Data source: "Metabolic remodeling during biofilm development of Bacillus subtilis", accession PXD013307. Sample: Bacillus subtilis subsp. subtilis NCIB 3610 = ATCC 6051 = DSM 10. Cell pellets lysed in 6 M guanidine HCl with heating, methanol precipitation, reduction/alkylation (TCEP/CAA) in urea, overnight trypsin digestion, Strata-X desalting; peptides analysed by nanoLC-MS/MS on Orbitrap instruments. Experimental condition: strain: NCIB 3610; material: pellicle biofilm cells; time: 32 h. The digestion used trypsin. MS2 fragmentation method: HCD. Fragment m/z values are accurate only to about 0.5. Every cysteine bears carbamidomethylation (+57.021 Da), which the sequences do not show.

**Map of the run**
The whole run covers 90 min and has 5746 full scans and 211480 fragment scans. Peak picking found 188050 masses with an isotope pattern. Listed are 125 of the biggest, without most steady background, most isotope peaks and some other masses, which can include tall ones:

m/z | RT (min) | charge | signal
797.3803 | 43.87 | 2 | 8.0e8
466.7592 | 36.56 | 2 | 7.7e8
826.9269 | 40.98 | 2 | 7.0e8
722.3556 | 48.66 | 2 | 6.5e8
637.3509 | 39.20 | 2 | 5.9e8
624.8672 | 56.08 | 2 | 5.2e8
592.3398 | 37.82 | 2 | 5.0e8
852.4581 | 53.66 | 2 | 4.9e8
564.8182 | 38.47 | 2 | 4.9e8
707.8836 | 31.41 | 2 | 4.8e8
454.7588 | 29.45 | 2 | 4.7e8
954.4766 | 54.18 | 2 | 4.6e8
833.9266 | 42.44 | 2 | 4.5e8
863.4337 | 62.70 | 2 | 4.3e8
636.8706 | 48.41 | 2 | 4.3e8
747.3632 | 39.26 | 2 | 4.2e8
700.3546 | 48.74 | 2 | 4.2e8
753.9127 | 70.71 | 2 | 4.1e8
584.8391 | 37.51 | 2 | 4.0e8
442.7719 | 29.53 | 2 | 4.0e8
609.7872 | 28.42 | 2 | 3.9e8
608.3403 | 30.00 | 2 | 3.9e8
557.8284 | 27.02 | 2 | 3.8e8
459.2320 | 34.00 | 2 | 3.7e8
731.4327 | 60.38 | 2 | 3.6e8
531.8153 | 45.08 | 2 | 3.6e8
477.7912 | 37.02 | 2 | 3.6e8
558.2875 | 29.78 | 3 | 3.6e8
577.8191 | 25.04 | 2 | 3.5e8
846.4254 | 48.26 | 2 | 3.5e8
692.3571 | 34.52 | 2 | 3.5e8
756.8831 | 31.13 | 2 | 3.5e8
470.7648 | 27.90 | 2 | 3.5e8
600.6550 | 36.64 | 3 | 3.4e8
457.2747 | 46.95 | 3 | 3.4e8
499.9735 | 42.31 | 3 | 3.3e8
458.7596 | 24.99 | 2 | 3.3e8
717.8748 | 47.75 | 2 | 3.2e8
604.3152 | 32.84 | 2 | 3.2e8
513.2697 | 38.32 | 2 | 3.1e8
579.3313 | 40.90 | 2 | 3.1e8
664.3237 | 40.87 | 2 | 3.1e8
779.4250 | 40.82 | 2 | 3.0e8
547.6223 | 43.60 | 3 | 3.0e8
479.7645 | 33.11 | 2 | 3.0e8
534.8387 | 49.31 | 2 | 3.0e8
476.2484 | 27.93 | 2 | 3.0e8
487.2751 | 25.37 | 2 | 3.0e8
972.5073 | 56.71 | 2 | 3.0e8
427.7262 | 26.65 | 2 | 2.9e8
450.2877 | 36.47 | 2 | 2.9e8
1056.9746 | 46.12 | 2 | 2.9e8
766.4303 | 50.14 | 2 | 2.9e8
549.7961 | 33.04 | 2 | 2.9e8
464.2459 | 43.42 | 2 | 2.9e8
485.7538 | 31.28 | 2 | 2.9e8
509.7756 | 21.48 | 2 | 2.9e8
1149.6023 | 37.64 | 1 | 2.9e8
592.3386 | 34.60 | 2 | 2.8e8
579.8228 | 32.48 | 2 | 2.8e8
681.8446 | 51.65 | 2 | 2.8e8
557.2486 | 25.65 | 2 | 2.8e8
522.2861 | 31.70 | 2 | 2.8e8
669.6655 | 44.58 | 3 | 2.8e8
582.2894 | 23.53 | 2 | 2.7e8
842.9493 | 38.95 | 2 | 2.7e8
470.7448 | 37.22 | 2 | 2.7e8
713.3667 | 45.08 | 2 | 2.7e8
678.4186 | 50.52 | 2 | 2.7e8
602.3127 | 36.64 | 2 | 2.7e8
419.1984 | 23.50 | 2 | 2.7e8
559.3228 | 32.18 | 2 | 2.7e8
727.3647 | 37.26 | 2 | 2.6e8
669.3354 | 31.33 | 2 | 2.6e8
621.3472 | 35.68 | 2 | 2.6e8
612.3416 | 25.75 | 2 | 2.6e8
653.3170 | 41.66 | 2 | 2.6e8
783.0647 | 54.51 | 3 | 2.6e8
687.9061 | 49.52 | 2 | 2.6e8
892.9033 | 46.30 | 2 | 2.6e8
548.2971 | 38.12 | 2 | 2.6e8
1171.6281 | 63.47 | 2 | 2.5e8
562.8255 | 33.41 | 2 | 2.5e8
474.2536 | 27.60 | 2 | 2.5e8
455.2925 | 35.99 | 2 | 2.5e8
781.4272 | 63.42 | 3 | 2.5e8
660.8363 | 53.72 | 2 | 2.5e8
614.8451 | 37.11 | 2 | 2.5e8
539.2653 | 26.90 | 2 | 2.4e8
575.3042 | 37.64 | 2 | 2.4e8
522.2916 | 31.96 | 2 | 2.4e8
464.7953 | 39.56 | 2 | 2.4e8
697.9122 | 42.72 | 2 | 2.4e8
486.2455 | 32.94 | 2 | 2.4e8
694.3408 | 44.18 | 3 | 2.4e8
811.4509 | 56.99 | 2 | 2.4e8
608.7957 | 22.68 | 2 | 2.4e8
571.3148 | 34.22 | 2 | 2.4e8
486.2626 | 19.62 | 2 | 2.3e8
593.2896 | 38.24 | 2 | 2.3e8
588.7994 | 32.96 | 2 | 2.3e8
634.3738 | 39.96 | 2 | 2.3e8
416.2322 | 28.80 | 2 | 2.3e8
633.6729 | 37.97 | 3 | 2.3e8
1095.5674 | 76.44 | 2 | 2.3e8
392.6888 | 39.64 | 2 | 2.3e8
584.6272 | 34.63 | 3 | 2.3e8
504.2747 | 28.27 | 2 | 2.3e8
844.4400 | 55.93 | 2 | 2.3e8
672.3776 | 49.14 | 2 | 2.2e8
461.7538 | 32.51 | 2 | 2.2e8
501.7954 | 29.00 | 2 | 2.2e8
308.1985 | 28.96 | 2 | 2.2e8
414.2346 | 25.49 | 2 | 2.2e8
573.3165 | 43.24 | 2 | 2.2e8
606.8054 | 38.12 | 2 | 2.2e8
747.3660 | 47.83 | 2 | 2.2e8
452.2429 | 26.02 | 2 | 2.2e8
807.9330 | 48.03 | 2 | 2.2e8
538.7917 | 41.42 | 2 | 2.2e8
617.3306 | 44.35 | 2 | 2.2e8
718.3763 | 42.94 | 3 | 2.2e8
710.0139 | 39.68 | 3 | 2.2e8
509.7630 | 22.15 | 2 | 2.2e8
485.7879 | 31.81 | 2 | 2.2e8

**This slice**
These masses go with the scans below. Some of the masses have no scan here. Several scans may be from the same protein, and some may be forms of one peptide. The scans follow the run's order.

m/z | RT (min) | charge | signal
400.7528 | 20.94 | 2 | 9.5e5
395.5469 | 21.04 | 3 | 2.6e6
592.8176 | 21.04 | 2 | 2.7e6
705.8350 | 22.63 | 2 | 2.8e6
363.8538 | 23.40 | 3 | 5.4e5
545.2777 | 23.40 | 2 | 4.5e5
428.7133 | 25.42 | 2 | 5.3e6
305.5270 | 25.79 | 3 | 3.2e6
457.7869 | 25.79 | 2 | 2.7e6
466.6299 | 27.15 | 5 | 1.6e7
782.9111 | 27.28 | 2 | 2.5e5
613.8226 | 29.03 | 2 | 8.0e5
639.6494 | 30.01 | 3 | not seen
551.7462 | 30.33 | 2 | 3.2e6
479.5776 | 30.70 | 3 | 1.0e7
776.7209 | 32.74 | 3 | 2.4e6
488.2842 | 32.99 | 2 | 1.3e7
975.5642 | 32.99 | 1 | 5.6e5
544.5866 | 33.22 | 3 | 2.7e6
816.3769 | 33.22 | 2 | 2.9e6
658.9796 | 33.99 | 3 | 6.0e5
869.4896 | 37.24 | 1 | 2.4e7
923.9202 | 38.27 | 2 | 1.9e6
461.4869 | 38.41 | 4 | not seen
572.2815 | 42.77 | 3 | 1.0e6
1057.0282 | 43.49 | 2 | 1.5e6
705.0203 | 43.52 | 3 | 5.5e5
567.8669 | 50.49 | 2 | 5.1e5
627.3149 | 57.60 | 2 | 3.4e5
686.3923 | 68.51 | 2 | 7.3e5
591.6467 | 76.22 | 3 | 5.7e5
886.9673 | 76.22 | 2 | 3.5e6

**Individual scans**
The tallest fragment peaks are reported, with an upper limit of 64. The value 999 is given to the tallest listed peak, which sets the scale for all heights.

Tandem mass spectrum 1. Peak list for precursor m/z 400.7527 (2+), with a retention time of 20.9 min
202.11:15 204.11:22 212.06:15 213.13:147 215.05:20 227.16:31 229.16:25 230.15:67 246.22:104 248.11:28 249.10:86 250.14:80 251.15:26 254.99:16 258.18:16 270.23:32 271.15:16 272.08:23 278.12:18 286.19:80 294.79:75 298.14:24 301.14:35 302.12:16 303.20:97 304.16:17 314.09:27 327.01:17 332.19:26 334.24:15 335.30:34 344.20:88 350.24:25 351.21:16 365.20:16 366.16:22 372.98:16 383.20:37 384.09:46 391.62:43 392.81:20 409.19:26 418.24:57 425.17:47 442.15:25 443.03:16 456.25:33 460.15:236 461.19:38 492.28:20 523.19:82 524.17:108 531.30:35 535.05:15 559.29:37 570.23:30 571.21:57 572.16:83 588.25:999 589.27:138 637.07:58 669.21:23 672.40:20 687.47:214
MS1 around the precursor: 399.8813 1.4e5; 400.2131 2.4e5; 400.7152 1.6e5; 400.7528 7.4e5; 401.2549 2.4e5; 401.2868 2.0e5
Candidate: LVGLDRK
Probability correct: 99%
Identified fragments: {"b2": 213.13, "b3": 270.23, "y2-NH3": 286.19, "y2": 303.20, "y6²⁺": 344.20, "b4": 383.20, "y3": 418.24, "y4": 531.30, "y5-H2O": 570.23, "y5": 588.25, "y5+i": 589.27, "y6": 687.47}

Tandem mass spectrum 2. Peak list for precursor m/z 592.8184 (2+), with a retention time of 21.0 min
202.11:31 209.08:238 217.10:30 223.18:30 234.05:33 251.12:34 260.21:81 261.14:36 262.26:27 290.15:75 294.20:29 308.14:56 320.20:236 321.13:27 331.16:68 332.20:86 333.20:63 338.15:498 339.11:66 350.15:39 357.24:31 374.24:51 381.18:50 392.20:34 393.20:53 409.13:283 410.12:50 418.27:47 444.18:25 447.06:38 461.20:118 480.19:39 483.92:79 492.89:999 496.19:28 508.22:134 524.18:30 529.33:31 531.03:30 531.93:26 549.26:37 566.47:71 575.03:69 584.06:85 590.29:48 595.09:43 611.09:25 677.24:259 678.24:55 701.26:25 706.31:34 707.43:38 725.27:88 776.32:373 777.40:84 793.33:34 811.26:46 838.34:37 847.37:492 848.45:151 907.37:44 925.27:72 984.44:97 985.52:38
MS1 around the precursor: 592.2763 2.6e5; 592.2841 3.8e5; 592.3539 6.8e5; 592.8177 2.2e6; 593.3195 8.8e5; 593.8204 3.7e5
Candidate: SLHAVSESNIK
Probability correct: 99%
Identified fragments: {"y2": 260.21, "b3-H2O": 320.20, "b3": 338.15, "y3": 374.24, "a4": 381.18, "b4": 409.13, "b4+i": 410.12, "y4-NH3": 444.18, "y4": 461.20, "a5": 480.19, "y9²⁺": 492.89, "b5": 508.22, "y10²⁺": 549.26, "precursor-H2O²⁺": 584.06, "y5": 590.29, "y6": 677.24, "y6+i": 678.24, "b7-H2O": 706.31, "y7": 776.32, "y7+i": 777.40, "b8-H2O": 793.33, "b8": 811.26, "y8": 847.37, "y8+i": 848.45, "b9-H2O": 907.37, "b9": 925.27, "y9": 984.44, "y9+i": 985.52}

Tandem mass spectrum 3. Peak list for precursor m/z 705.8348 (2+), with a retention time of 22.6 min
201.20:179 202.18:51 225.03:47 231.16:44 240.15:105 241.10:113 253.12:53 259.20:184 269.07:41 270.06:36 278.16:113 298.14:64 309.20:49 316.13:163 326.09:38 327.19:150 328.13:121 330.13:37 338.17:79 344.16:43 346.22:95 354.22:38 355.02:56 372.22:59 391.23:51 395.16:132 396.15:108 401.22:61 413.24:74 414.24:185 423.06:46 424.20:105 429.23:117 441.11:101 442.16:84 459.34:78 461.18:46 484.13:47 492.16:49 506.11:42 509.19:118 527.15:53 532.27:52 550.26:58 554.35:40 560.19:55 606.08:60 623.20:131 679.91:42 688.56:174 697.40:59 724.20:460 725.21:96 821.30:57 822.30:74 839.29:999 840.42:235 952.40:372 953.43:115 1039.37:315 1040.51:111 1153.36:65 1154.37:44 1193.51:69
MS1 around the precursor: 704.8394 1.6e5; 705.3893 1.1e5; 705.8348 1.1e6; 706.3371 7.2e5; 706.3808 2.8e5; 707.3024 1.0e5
Candidate: LSGNSIDTNNGYR
Probability correct: 99%
Identified fragments: {"b2": 201.20, "b3-H2O": 240.15, "b3-NH3": 241.10, "y2": 338.17, "a4": 344.16, "b4-NH3": 355.02, "b4": 372.22, "y3": 395.16, "b5-H2O": 441.11, "y4-NH3": 492.16, "y4": 509.19, "b6-H2O": 554.35, "y5": 623.20, "y6": 724.20, "y6+i": 725.21, "y7-H2O": 821.30, "y7-NH3": 822.30, "y7": 839.29, "y7+i": 840.42, "y8": 952.40, "y8+i": 953.43, "y9": 1039.37, "y9+i": 1040.51, "y11-NH3": 1193.51}

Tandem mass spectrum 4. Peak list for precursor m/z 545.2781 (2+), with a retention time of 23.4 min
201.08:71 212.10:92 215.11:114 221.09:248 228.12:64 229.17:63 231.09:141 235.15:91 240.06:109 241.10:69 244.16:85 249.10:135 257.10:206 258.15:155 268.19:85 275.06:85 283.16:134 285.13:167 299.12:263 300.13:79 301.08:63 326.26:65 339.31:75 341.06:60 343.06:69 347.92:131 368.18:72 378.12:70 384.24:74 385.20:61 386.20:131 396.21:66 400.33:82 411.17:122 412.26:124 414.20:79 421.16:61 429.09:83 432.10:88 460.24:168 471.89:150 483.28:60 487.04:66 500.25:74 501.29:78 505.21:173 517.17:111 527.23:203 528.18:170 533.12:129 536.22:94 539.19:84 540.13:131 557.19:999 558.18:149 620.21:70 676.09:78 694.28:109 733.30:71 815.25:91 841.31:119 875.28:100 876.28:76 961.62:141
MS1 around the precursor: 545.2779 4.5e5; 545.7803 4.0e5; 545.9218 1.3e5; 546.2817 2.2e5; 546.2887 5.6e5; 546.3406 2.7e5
Candidate: FTFHPGQQK
Probability correct: 99%
Identified fragments: {"a2": 221.09, "b2": 249.10, "y2-H2O": 257.10, "y2": 275.06, "a3": 368.18, "b3-H2O": 378.12, "b3": 396.21, "y7²⁺": 421.16, "y4": 460.24, "y8²⁺": 471.89, "a4": 505.21, "b4": 533.12, "precursor-H2O²⁺": 536.22, "y5": 557.19, "y5+i": 558.18, "y6": 694.28, "b7": 815.25, "y7": 841.31}

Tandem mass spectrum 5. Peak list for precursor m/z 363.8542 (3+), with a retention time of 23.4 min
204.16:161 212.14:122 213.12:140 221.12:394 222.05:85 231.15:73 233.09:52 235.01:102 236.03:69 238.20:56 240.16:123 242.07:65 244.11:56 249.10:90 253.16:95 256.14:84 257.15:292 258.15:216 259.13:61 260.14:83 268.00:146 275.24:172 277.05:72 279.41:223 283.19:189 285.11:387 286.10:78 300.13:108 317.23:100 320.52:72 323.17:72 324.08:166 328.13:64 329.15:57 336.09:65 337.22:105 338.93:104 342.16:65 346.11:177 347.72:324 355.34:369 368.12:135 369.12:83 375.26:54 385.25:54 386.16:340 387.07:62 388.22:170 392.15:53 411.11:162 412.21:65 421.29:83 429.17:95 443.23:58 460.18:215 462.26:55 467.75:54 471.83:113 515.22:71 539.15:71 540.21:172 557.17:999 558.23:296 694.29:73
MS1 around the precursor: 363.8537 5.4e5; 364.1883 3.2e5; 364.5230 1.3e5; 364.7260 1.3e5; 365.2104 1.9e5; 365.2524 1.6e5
The same neutral mass as scan 4, in a different charge state and at about the same time. Recurring here: that scan's b2, y2, y4, y5, y6, y7²⁺ and y8²⁺.
Candidate: FTFHPGQQK
Probability correct: 99%
Identified fragments: {"a2": 221.12, "b2": 249.10, "y2-H2O": 257.15, "y2": 275.24, "y5²⁺": 279.41, "y6²⁺": 347.72, "a3": 368.12, "y3-NH3": 386.16, "y3-NH3+i": 387.07, "y7²⁺": 421.29, "y4": 460.18, "y8²⁺": 471.83, "b4-H2O": 515.22, "y5": 557.17, "y5+i": 558.23, "y6": 694.29}

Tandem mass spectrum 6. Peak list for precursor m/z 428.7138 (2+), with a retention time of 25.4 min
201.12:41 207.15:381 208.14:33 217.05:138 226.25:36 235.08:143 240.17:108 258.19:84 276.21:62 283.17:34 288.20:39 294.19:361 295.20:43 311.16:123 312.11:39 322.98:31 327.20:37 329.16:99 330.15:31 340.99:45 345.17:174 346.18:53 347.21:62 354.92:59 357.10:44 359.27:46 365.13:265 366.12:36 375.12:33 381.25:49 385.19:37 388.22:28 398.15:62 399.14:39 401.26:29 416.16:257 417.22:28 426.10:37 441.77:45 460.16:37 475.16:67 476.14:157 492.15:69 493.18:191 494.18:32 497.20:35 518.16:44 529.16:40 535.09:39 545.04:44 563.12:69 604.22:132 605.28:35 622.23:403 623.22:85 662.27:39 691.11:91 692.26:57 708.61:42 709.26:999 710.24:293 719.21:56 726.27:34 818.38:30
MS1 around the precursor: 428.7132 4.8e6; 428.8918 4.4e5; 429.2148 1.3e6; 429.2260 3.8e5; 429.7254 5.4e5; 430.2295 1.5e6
Candidate: FSEQAFK
Probability correct: 99%
Identified fragments: {"a2": 207.15, "b2-H2O": 217.05, "b2": 235.08, "y2": 294.19, "y3": 365.13, "y3+i": 366.12, "y4-NH3": 476.14, "b4": 492.15, "y4": 493.18, "y4+i": 494.18, "b5": 563.12, "y5-H2O": 604.22, "y5": 622.23, "y5+i": 623.22, "y6": 709.26, "b6": 710.24}

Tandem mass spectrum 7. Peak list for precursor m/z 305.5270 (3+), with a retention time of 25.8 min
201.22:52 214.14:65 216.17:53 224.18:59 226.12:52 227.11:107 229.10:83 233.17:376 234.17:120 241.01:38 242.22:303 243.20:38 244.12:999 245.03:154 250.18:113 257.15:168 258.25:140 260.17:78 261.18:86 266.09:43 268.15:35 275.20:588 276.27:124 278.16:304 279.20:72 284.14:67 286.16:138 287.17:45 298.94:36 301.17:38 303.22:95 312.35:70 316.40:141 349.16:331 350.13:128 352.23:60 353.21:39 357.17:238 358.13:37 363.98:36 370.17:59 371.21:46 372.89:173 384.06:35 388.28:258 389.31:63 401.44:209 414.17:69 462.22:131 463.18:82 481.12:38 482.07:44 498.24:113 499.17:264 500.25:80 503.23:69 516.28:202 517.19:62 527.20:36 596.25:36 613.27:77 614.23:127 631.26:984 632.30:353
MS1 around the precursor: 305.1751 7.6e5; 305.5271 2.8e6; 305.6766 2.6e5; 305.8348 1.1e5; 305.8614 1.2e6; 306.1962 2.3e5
Candidate: IGLDQIKK
Probability correct: 99%
Identified fragments: {"y2-H2O": 257.15, "y2": 275.20, "b3": 284.14, "y5²⁺": 316.40, "y6²⁺": 372.89, "y3": 388.28, "y3+i": 389.31, "y7²⁺": 401.44, "y4": 516.28, "y4+i": 517.19, "b5": 527.20, "y5": 631.26, "y5+i": 632.30}

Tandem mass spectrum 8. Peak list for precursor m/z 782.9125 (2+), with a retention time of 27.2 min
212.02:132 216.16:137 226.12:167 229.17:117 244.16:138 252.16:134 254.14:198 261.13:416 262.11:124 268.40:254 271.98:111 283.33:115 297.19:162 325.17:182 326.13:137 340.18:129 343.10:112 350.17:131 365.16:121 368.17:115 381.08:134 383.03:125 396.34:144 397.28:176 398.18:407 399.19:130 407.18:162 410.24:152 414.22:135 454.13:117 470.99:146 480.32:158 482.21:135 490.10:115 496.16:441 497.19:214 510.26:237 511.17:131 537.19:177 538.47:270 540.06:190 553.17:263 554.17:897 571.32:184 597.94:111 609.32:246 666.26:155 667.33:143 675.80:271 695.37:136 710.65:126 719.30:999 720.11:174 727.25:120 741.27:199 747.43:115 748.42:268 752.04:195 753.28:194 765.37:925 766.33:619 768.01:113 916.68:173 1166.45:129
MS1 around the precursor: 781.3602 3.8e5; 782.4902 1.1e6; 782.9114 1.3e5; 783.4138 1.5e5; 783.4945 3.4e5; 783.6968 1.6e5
Candidate: KSPSSYYGAIIHNK
Probability correct: 95%
Identified fragments: {"b2": 216.16, "y2": 261.13, "y3-NH3": 381.08, "b4-NH3": 383.03, "y3": 398.18, "y3+i": 399.19, "y6": 695.37, "y13²⁺": 719.30}

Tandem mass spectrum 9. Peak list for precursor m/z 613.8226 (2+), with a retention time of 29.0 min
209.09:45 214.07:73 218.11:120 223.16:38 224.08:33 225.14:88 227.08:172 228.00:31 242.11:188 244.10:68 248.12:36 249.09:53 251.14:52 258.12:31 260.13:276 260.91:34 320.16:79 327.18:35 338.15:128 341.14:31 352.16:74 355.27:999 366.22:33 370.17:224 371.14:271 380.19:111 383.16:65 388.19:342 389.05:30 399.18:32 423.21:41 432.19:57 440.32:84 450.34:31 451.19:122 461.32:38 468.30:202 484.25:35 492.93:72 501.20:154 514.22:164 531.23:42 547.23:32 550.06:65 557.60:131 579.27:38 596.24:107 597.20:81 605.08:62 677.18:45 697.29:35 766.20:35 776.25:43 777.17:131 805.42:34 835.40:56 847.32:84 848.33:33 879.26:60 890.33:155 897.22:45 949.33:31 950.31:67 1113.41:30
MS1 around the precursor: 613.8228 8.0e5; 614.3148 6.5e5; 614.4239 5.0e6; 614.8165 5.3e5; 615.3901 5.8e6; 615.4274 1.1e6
Compared with scan 2, the neutral mass is about 42.01 Da heavier. The peaks in common include that scan's y2, y4, y6, y7 and y8. Shifted by that mass: that scan's b3 to 380.19, b4 to 451.19.
Candidate: [Acetyl]-SLHAVSESNIK
Probability correct: 99%
Identified fragments: {"b2-H2O": 225.14, "y2-H2O": 242.11, "y2": 260.13, "a3": 352.16, "b3": 380.19, "a4": 423.21, "b4": 451.19, "y4": 461.32, "y6": 677.18, "b7": 766.20, "y7": 776.25, "b8-H2O": 835.40, "y8": 847.32, "y8+i": 848.33, "b9-H2O": 949.33, "b9-NH3": 950.31}

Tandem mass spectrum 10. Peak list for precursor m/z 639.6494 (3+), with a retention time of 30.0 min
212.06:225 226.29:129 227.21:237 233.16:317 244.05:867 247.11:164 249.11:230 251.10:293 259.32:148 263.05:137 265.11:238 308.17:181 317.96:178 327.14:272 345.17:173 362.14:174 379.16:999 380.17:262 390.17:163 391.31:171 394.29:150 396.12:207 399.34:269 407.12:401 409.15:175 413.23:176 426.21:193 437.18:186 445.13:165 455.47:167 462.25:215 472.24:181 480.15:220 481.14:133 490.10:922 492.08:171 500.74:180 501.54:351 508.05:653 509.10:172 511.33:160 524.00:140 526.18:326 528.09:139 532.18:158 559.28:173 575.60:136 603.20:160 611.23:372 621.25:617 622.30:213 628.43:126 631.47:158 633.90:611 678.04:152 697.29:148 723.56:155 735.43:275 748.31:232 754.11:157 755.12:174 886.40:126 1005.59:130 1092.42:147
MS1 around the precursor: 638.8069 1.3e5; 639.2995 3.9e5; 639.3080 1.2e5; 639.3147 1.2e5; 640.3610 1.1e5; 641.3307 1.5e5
Candidate: VGKKDPSISSYTEDFDK at M+1
Probability correct: 95%
Identified fragments: {"y3": 409.15, "b4 or b8²⁺": 413.23, "b5-NH3": 511.33}

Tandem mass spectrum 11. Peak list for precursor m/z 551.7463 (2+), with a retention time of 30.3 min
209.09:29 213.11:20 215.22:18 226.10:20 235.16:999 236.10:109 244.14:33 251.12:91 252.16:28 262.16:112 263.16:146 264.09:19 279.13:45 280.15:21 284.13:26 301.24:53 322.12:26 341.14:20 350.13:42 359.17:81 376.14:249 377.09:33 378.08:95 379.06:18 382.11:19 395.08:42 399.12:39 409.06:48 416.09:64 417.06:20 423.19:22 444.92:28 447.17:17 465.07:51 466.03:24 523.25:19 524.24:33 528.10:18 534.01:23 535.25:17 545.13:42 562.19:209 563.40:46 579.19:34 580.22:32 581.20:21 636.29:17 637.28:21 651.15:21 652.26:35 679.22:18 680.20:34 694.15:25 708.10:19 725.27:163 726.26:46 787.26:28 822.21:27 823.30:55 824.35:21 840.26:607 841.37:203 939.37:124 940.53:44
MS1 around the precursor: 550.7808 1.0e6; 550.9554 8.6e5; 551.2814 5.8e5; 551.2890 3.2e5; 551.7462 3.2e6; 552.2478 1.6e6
Candidate: YVDYWNDK
Probability correct: 99%
Identified fragments: {"a2": 235.16, "y2-H2O": 244.14, "y2": 262.16, "b2": 263.16, "a3": 350.13, "y3-NH3": 359.17, "y3": 376.14, "y3+i": 377.09, "b3": 378.08, "b3+i": 379.06, "y4-NH3": 545.13, "y4": 562.19, "y5": 725.27, "y5+i": 726.26, "y6-H2O": 822.21, "y6": 840.26, "y7": 939.37, "y7+i": 940.53}

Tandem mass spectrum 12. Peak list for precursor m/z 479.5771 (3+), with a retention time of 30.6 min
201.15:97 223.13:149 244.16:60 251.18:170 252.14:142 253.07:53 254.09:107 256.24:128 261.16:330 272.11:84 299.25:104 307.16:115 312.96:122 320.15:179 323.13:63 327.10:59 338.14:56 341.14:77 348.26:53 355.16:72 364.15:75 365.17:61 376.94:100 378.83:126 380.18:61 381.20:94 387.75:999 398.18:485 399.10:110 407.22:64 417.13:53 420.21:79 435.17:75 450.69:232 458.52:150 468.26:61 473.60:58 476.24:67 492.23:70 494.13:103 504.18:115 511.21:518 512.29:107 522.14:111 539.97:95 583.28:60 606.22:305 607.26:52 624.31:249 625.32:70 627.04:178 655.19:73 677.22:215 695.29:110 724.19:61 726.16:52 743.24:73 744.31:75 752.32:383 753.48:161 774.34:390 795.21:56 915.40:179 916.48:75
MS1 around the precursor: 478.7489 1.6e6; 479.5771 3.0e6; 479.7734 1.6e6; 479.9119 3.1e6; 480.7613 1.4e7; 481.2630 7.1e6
Compared with scan 8, the neutral mass is about 128.10 Da lighter. The peaks in common include scan 8's y2, y3 and y6.
Candidate: SPSSYYGAIIHNK
Probability correct: 99%
Identified fragments: {"b3-H2O": 254.09, "y4²⁺": 256.24, "y2": 261.16, "b3": 272.11, "b4-H2O": 341.14, "y6²⁺": 348.26, "y7²⁺": 376.94, "y3-H2O": 380.18, "y3-NH3": 381.20, "y3": 398.18, "y3+i": 399.10, "b8²⁺": 407.22, "y12³⁺": 450.69, "y8²⁺": 458.52, "a5 or y4-NH3": 494.13, "b5-H2O": 504.18, "y4": 511.21, "y4+i": 512.29, "b5": 522.14, "y9²⁺": 539.97, "y10²⁺": 583.28, "y5-H2O": 606.22, "y5": 624.31, "y5+i": 625.32, "y11²⁺": 627.04, "y6": 695.29, "b7-H2O": 724.19, "y7": 752.32, "y7+i": 753.48, "b8-H2O": 795.21, "y8": 915.40, "y8+i": 916.48}

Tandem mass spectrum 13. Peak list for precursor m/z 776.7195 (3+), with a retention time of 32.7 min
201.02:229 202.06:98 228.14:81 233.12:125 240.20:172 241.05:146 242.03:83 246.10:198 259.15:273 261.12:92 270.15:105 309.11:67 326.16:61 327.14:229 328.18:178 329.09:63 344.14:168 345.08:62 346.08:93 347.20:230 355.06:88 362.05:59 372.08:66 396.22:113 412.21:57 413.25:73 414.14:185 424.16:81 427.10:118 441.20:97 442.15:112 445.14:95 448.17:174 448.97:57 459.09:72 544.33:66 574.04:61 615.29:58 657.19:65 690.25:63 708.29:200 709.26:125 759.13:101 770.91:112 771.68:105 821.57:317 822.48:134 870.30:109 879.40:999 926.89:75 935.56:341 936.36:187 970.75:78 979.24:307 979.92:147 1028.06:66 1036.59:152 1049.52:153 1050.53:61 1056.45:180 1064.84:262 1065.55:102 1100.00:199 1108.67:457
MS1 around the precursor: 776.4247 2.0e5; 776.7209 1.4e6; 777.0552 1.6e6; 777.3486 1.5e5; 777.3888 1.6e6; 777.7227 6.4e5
Candidate: LSGNSIDTNNGYRVEPYTTVK
Probability correct: 99%
Identified fragments: {"b2": 201.02, "y2-H2O": 228.14, "y2": 246.10, "a4 or b7²⁺": 344.14, "y3": 347.20, "b4-NH3 or y6²⁺": 355.06, "b4": 372.08, "b5-H2O": 441.20, "b5-NH3": 442.15, "y4": 448.17, "y4+i": 448.97, "b5": 459.09, "y6-H2O": 690.25, "y6": 708.29, "y14²⁺": 821.57, "y15²⁺": 879.40, "y16²⁺": 935.56, "y17²⁺": 979.24, "y19²⁺": 1064.84}

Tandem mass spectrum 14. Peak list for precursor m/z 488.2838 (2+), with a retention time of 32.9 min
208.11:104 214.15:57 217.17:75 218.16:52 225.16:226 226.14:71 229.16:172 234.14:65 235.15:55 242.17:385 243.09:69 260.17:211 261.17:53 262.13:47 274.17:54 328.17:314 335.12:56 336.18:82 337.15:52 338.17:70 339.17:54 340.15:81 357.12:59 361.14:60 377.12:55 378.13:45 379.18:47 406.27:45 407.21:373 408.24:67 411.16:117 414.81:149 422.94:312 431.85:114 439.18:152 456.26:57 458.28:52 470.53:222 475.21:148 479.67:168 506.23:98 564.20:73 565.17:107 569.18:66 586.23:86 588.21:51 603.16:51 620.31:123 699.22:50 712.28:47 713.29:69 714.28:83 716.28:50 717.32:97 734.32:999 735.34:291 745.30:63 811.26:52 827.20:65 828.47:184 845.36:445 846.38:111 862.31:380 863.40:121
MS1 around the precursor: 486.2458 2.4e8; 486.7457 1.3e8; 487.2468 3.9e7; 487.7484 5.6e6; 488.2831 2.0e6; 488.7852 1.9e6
Candidate: LQNNVFLK
Probability correct: 99%
Identified fragments: {"a2": 214.15, "b2-NH3": 225.16, "b2 or y2-H2O": 242.17, "y2": 260.17, "a3": 328.17, "b3-H2O": 338.17, "y3": 407.21, "y3+i": 408.24, "y7²⁺": 431.85, "y4": 506.23, "b5": 569.18, "y5": 620.31, "b6-NH3": 699.22, "b6": 716.28, "y6-NH3": 717.32, "y6": 734.32, "y6+i": 735.34, "y7-NH3": 845.36, "y7-NH3+i": 846.38, "y7": 862.31, "y7+i": 863.40}

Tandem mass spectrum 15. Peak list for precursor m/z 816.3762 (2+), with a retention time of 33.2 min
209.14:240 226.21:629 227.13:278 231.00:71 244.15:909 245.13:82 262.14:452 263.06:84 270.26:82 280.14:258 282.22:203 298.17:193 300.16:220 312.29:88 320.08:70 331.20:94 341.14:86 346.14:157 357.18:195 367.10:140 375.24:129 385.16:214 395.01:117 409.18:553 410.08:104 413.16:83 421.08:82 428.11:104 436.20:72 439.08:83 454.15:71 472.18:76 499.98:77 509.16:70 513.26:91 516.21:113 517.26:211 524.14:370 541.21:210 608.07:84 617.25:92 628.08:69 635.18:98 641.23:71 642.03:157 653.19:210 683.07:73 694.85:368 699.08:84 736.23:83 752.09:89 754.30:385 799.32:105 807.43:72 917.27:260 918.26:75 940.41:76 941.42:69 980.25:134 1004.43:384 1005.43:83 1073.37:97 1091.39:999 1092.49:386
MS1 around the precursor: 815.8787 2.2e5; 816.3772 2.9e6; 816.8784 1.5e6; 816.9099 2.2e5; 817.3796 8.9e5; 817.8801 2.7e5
Candidate: KDPSISSYTEDFDK
Probability correct: 99%
Identified fragments: {"b2": 244.15, "y2": 262.14, "b3": 341.14, "y3": 409.18, "b4": 428.11, "a5": 513.26, "y4": 524.14, "b5": 541.21, "y5-H2O": 635.18, "y5": 653.19, "y12²⁺": 694.85, "y6-H2O": 736.23, "y6": 754.30, "precursor-H2O²⁺": 807.43, "y7": 917.27, "y7+i": 918.26, "y8": 1004.43, "y8+i": 1005.43, "y9-H2O": 1073.37, "y9": 1091.39, "y9+i": 1092.49}

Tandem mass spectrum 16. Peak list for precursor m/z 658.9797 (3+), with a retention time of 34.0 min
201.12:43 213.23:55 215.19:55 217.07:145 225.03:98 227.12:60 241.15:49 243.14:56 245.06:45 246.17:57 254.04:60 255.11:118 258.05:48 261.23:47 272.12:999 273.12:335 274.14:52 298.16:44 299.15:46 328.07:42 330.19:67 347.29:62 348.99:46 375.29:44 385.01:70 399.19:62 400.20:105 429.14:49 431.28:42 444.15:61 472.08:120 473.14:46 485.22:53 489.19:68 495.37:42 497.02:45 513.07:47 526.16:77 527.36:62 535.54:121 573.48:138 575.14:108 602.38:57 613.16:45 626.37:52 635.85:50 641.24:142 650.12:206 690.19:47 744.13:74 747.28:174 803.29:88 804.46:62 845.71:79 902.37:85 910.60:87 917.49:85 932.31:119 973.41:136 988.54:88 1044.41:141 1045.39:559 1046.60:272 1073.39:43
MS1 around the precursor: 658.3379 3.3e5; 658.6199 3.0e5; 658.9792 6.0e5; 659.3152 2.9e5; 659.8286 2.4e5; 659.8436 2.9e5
Candidate: KNNEMSVVYYGDGETIR
Probability correct: 90%
Identified fragments: {"b2-H2O": 225.03, "b2": 243.14, "y5": 575.14, "y6": 690.19, "y7": 747.28, "b7": 803.29, "b8": 902.37, "y9": 1073.39}

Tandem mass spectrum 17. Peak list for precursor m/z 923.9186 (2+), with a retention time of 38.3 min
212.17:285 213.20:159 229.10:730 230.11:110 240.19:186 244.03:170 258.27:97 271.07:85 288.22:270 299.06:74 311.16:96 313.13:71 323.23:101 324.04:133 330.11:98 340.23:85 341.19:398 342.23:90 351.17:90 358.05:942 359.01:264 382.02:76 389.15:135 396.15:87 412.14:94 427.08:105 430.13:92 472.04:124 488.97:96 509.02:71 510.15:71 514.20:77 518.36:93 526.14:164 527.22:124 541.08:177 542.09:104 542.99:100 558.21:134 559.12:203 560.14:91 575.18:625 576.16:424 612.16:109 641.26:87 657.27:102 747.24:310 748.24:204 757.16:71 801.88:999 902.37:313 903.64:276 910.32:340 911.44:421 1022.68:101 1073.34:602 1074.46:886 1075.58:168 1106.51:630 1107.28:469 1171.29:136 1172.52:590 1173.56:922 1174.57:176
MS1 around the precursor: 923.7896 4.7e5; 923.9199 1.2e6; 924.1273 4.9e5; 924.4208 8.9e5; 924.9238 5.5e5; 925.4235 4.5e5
Compared with scan 16, this peptide measures about 128.09 Da lighter. Shared peaks include scan 16's y5, y7 and y9.
Candidate: NNEMSVVYYGDGETIR
Probability correct: 99%
Identified fragments: {"b2": 229.10, "y2-NH3": 271.07, "y2": 288.22, "a3": 330.11, "b3": 358.05, "b3+i": 359.01, "y3": 389.15, "b4-NH3": 472.04, "b4": 488.97, "y4": 518.36, "y5-NH3 or b5-H2O": 558.21, "b5-NH3": 559.12, "b5-NH3+i": 560.14, "y5": 575.18, "b6-H2O": 657.27, "y7": 747.24, "b7-NH3": 757.16, "y8": 910.32, "y9": 1073.34, "y10": 1172.52}

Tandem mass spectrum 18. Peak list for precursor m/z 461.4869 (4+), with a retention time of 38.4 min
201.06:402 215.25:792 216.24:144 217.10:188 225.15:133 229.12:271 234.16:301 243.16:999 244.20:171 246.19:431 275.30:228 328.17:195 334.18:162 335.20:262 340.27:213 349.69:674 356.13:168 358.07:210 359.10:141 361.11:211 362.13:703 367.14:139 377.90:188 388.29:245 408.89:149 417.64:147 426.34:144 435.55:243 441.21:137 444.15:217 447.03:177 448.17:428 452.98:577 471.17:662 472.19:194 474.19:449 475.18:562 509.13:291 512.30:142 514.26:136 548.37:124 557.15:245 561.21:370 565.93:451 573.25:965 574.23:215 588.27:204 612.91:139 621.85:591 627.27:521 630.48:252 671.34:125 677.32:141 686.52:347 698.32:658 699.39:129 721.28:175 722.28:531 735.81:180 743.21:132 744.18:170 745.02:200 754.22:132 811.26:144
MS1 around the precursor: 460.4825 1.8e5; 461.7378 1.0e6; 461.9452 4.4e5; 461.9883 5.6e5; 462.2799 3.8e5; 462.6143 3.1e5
Candidate: IEIDIENFDHNDIKK
Probability correct: 99%
Identified fragments: {"a2": 215.25, "b2-H2O": 225.15, "b2": 243.16, "y2": 275.30, "a3": 328.17, "b3": 356.13, "y6²⁺ or y9³⁺": 377.90, "y3": 388.29, "y7²⁺": 435.55, "b4": 471.17, "b4+i": 472.19, "y9²⁺": 565.93, "y10²⁺": 630.48}

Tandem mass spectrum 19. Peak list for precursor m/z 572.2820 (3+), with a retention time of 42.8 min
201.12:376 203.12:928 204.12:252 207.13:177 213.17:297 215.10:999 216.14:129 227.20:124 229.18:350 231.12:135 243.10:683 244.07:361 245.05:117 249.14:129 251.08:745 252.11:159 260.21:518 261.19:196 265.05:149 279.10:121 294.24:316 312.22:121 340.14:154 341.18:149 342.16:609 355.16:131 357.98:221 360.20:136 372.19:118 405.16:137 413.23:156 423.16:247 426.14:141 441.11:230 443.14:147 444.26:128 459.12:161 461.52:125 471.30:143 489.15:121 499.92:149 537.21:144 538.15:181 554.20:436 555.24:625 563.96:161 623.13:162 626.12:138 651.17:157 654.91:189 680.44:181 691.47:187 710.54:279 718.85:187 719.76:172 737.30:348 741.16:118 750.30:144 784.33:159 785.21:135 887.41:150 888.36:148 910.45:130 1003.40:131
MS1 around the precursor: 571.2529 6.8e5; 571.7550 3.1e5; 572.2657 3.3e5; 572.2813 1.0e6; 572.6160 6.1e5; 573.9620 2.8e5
Candidate: IEIDIENFDHNDIK
Probability correct: 99%
Identified fragments: {"a2": 215.10, "b2": 243.10, "y2": 260.21, "b4 or y4-H2O": 471.30, "y4": 489.15, "y10²⁺": 623.13, "y11²⁺": 680.44, "y12²⁺": 737.30, "y6": 741.16}

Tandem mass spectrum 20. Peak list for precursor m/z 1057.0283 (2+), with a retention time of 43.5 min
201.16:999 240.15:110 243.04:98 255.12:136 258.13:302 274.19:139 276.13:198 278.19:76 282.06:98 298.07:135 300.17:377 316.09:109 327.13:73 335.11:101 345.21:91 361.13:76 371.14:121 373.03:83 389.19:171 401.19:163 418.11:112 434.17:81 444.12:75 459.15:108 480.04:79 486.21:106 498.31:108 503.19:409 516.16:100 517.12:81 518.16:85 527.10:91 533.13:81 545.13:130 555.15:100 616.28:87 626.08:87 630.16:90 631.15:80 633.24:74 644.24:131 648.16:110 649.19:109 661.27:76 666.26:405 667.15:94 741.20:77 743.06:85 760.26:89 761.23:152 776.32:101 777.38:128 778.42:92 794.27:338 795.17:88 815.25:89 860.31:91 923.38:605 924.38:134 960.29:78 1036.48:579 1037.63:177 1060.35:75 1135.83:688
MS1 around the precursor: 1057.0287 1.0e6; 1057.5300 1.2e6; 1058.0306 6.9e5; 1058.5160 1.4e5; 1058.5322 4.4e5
Candidate: SLVTDGANGYVIEQYNIEK
Probability correct: 99%
Identified fragments: {"b2": 201.16, "y2-H2O": 258.13, "y2": 276.13, "b3-H2O": 282.06, "b3": 300.17, "y3-H2O": 371.14, "y3": 389.19, "b4": 401.19, "y4-NH3": 486.21, "y4": 503.19, "b5": 516.16, "b6-H2O": 555.15, "a7": 616.28, "b7": 644.24, "y5": 666.26, "y5+i": 667.15, "b8-NH3": 741.20, "y6-H2O": 776.32, "y6": 794.27, "y6+i": 795.17, "b9": 815.25, "y7": 923.38, "y7+i": 924.38, "b10-H2O": 960.29, "y8": 1036.48, "y8+i": 1037.63, "b11-NH3": 1060.35}

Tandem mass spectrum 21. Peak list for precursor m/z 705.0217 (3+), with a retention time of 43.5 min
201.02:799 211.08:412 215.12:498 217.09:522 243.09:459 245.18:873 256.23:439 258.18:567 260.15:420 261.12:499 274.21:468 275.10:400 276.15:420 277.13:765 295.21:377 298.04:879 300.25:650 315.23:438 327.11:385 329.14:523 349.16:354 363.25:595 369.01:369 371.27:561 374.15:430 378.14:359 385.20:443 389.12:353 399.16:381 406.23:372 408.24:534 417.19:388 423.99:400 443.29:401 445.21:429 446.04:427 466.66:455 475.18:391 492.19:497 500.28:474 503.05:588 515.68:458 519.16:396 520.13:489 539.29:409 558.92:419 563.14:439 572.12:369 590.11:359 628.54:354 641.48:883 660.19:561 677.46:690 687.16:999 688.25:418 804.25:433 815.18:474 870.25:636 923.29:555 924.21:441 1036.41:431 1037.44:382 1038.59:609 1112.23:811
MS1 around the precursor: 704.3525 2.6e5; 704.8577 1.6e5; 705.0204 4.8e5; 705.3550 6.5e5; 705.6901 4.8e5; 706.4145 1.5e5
Same neutral mass as scan 20, at another charge and at about the same time. Shared peaks include scan 20's b2, b9, y2, y3, y4, y7 and y8.
Candidate: SLVTDGANGYVIEQYNIEK
Probability correct: 90%
Identified fragments: {"b2": 201.02, "y2": 276.15, "y3": 389.12, "b9²⁺": 408.24, "y4": 503.05, "b11²⁺": 539.29, "b13²⁺": 660.19, "b9": 815.18, "y7": 923.29, "y8": 1036.41}

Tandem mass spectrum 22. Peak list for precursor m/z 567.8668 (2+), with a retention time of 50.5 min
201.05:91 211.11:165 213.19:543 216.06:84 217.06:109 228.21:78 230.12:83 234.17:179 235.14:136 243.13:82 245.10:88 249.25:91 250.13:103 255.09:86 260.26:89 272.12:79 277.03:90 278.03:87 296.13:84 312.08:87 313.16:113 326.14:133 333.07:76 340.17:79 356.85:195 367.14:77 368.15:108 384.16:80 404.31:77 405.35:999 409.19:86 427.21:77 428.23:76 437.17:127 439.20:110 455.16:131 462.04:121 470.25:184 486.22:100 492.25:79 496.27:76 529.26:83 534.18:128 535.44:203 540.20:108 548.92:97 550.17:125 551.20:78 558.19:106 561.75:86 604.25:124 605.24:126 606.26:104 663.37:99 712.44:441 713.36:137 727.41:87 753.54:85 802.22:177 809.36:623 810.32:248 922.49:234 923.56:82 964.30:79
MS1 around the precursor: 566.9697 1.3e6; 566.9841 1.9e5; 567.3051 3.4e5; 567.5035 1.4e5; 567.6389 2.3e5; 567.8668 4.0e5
Candidate: IVLPPELVVR
Probability correct: 90%
Identified fragments: {"b2": 213.19, "b3": 326.14, "y6²⁺": 356.85, "y7²⁺ or b4-H2O": 405.35, "y4": 486.22, "a5": 492.25, "y6": 712.44, "y6+i": 713.36, "y7": 809.36, "y7+i": 810.32, "y8": 922.49, "y8+i": 923.56}

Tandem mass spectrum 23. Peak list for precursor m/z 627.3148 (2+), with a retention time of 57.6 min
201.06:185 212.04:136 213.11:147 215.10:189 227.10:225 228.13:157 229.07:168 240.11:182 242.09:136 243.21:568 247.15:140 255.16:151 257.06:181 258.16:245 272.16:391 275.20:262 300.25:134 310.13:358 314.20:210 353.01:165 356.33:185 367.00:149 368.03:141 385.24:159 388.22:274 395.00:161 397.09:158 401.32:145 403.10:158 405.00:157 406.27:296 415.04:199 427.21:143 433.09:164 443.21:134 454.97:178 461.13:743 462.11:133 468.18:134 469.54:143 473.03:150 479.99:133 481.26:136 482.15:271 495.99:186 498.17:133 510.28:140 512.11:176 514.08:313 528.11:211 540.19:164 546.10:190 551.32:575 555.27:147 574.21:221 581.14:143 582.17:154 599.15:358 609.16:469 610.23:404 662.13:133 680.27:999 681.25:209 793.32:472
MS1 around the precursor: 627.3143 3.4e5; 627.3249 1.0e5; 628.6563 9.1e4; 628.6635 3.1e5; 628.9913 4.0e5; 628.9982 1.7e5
Candidate: [Gln->pyro-Glu]-QYWIEYLQK
Probability correct: 99%
Identified fragments: {"a2": 247.15, "b2-H2O": 257.06, "y2 or b2": 275.20, "y3": 388.22, "a3": 433.09, "b3-H2O": 443.21, "b3": 461.13, "b3+i": 462.11, "y4": 551.32, "b4": 574.21, "y5": 680.27, "y5+i": 681.25, "y6": 793.32}

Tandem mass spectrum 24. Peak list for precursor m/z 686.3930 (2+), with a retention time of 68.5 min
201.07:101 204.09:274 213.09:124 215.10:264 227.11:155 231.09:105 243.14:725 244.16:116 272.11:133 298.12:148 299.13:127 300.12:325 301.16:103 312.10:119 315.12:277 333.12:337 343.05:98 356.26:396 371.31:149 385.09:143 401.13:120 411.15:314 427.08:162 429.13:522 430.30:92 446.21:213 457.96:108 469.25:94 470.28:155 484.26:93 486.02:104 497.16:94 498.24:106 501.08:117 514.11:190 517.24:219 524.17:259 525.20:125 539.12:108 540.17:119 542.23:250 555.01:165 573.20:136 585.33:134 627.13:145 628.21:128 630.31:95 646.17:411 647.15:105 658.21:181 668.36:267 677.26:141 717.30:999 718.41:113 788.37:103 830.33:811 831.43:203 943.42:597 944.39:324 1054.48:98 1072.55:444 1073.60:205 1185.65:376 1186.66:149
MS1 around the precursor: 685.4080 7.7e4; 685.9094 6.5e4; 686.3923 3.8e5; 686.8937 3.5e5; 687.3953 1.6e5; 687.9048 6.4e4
Candidate: SVIELLAEAIEGK
Probability correct: 99%
Identified fragments: {"y2": 204.09, "a3": 272.11, "b3": 300.12, "y3-H2O": 315.12, "y3": 333.12, "a4": 401.13, "b4-H2O": 411.15, "b4": 429.13, "b4+i": 430.30, "y4": 446.21, "y5": 517.24, "b5-H2O": 524.17, "b5": 542.23, "y6": 646.17, "y6+i": 647.15, "precursor-H2O²⁺": 677.26, "y7": 717.30, "y7+i": 718.41, "y8": 830.33, "y8+i": 831.43, "y9": 943.42, "y9+i": 944.39, "y10-H2O": 1054.48, "y10": 1072.55, "y10+i": 1073.60, "y11": 1185.65, "y11+i": 1186.66}

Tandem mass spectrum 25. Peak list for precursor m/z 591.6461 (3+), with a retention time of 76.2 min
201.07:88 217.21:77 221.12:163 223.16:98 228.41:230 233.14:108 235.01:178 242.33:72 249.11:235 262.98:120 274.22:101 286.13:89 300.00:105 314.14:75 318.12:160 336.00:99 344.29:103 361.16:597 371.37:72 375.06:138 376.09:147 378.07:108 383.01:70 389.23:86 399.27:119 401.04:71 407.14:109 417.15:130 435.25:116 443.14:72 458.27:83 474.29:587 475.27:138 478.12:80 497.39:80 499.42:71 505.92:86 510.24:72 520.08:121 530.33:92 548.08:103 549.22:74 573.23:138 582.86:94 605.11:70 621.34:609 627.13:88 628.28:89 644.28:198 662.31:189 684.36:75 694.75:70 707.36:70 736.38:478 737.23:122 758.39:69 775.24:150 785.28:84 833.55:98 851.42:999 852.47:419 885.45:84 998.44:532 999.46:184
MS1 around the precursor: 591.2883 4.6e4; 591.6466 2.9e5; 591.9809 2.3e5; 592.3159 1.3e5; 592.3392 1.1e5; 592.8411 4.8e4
Candidate: FTSVINLFDDFLSVR
Probability correct: 99%
Identified fragments: {"a2": 221.12, "b2": 249.11, "y2": 274.22, "b3-H2O": 318.12, "b3": 336.00, "y3": 361.16, "b4-H2O or y7-H2O²⁺": 417.15, "b4": 435.25, "y4": 474.29, "y4+i": 475.27, "b9-H2O²⁺": 510.24, "b5-H2O": 530.33, "y5": 621.34, "b6-H2O": 644.28, "b6": 662.31, "y6": 736.38, "y6+i": 737.23, "b7-NH3": 758.39, "y7": 851.42, "y7+i": 852.47, "y8": 998.44, "y8+i": 999.46}

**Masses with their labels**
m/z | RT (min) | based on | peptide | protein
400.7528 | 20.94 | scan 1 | LVGLDRK | tagE
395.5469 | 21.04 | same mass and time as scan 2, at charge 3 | SLHAVSESNIK | tagE
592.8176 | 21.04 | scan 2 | SLHAVSESNIK | tagE
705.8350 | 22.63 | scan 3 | LSGNSIDTNNGYR | tagE
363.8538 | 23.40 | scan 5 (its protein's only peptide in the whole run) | FTFHPGQQK | ylaI (rests on one peptide)
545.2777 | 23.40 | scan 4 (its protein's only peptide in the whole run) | FTFHPGQQK | ylaI (rests on one peptide)
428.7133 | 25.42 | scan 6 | FSEQAFK | tagE
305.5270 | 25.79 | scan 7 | IGLDQIKK | tagE
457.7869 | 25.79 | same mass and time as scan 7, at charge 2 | IGLDQIKK | tagE
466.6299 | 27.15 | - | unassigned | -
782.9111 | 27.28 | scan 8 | KSPSSYYGAIIHNK | tagE
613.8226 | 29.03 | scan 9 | [Acetyl]-SLHAVSESNIK | tagE
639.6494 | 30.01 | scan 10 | VGKKDPSISSYTEDFDK at M+1 | tagE
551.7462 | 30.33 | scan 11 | YVDYWNDK | tagE
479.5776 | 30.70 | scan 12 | SPSSYYGAIIHNK | tagE
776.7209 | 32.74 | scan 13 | LSGNSIDTNNGYRVEPYTTVK | tagE
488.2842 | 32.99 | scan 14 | LQNNVFLK | tagE
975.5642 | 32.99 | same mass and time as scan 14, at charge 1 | LQNNVFLK | tagE
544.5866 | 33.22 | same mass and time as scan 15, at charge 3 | KDPSISSYTEDFDK | tagE
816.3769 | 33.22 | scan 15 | KDPSISSYTEDFDK | tagE
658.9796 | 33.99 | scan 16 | KNNEMSVVYYGDGETIR | tagE
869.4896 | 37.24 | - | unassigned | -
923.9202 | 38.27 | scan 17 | NNEMSVVYYGDGETIR | tagE
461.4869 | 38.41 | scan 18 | IEIDIENFDHNDIKK | tagE
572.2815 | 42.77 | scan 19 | IEIDIENFDHNDIK | tagE
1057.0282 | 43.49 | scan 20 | SLVTDGANGYVIEQYNIEK | tagE
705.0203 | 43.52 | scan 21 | SLVTDGANGYVIEQYNIEK | tagE
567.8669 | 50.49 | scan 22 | IVLPPELVVR | Transcriptional regulator of the myo-inositol catabolic operon (A0AAP1EED8)
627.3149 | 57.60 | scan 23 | [Gln->pyro-Glu]-QYWIEYLQK | tagE
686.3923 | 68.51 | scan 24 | SVIELLAEAIEGK | Transcriptional regulator of the myo-inositol catabolic operon (A0AAP1EED8)
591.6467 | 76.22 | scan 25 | FTSVINLFDDFLSVR | tagE
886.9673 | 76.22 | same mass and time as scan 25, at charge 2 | FTSVINLFDDFLSVR | tagE

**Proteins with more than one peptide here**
- Scans 1, 2, 3, 6, 7, 8, 9, 10, 11, 12, 13, 14, 15, 16, 17, 18, 19, 20, 21, 23 and 25: 19 peptides of Poly(glycerol-phosphate) alpha-glucosyltransferase (tagE, P13484). These scans cover residues 2-12, 80-94, 105-112, 130-154, 233-241, 265-278, 402-409, 459-477, 495-501, 536-552, 555-569, 572-578 and 640-660 of its 673 residues.
- Scans 22 and 24: 2 peptides of Transcriptional regulator of the myo-inositol catabolic operon (B4122_0595, A0AAP1EED8). These scans cover residues 301-313 and 320-329 of its 337 residues.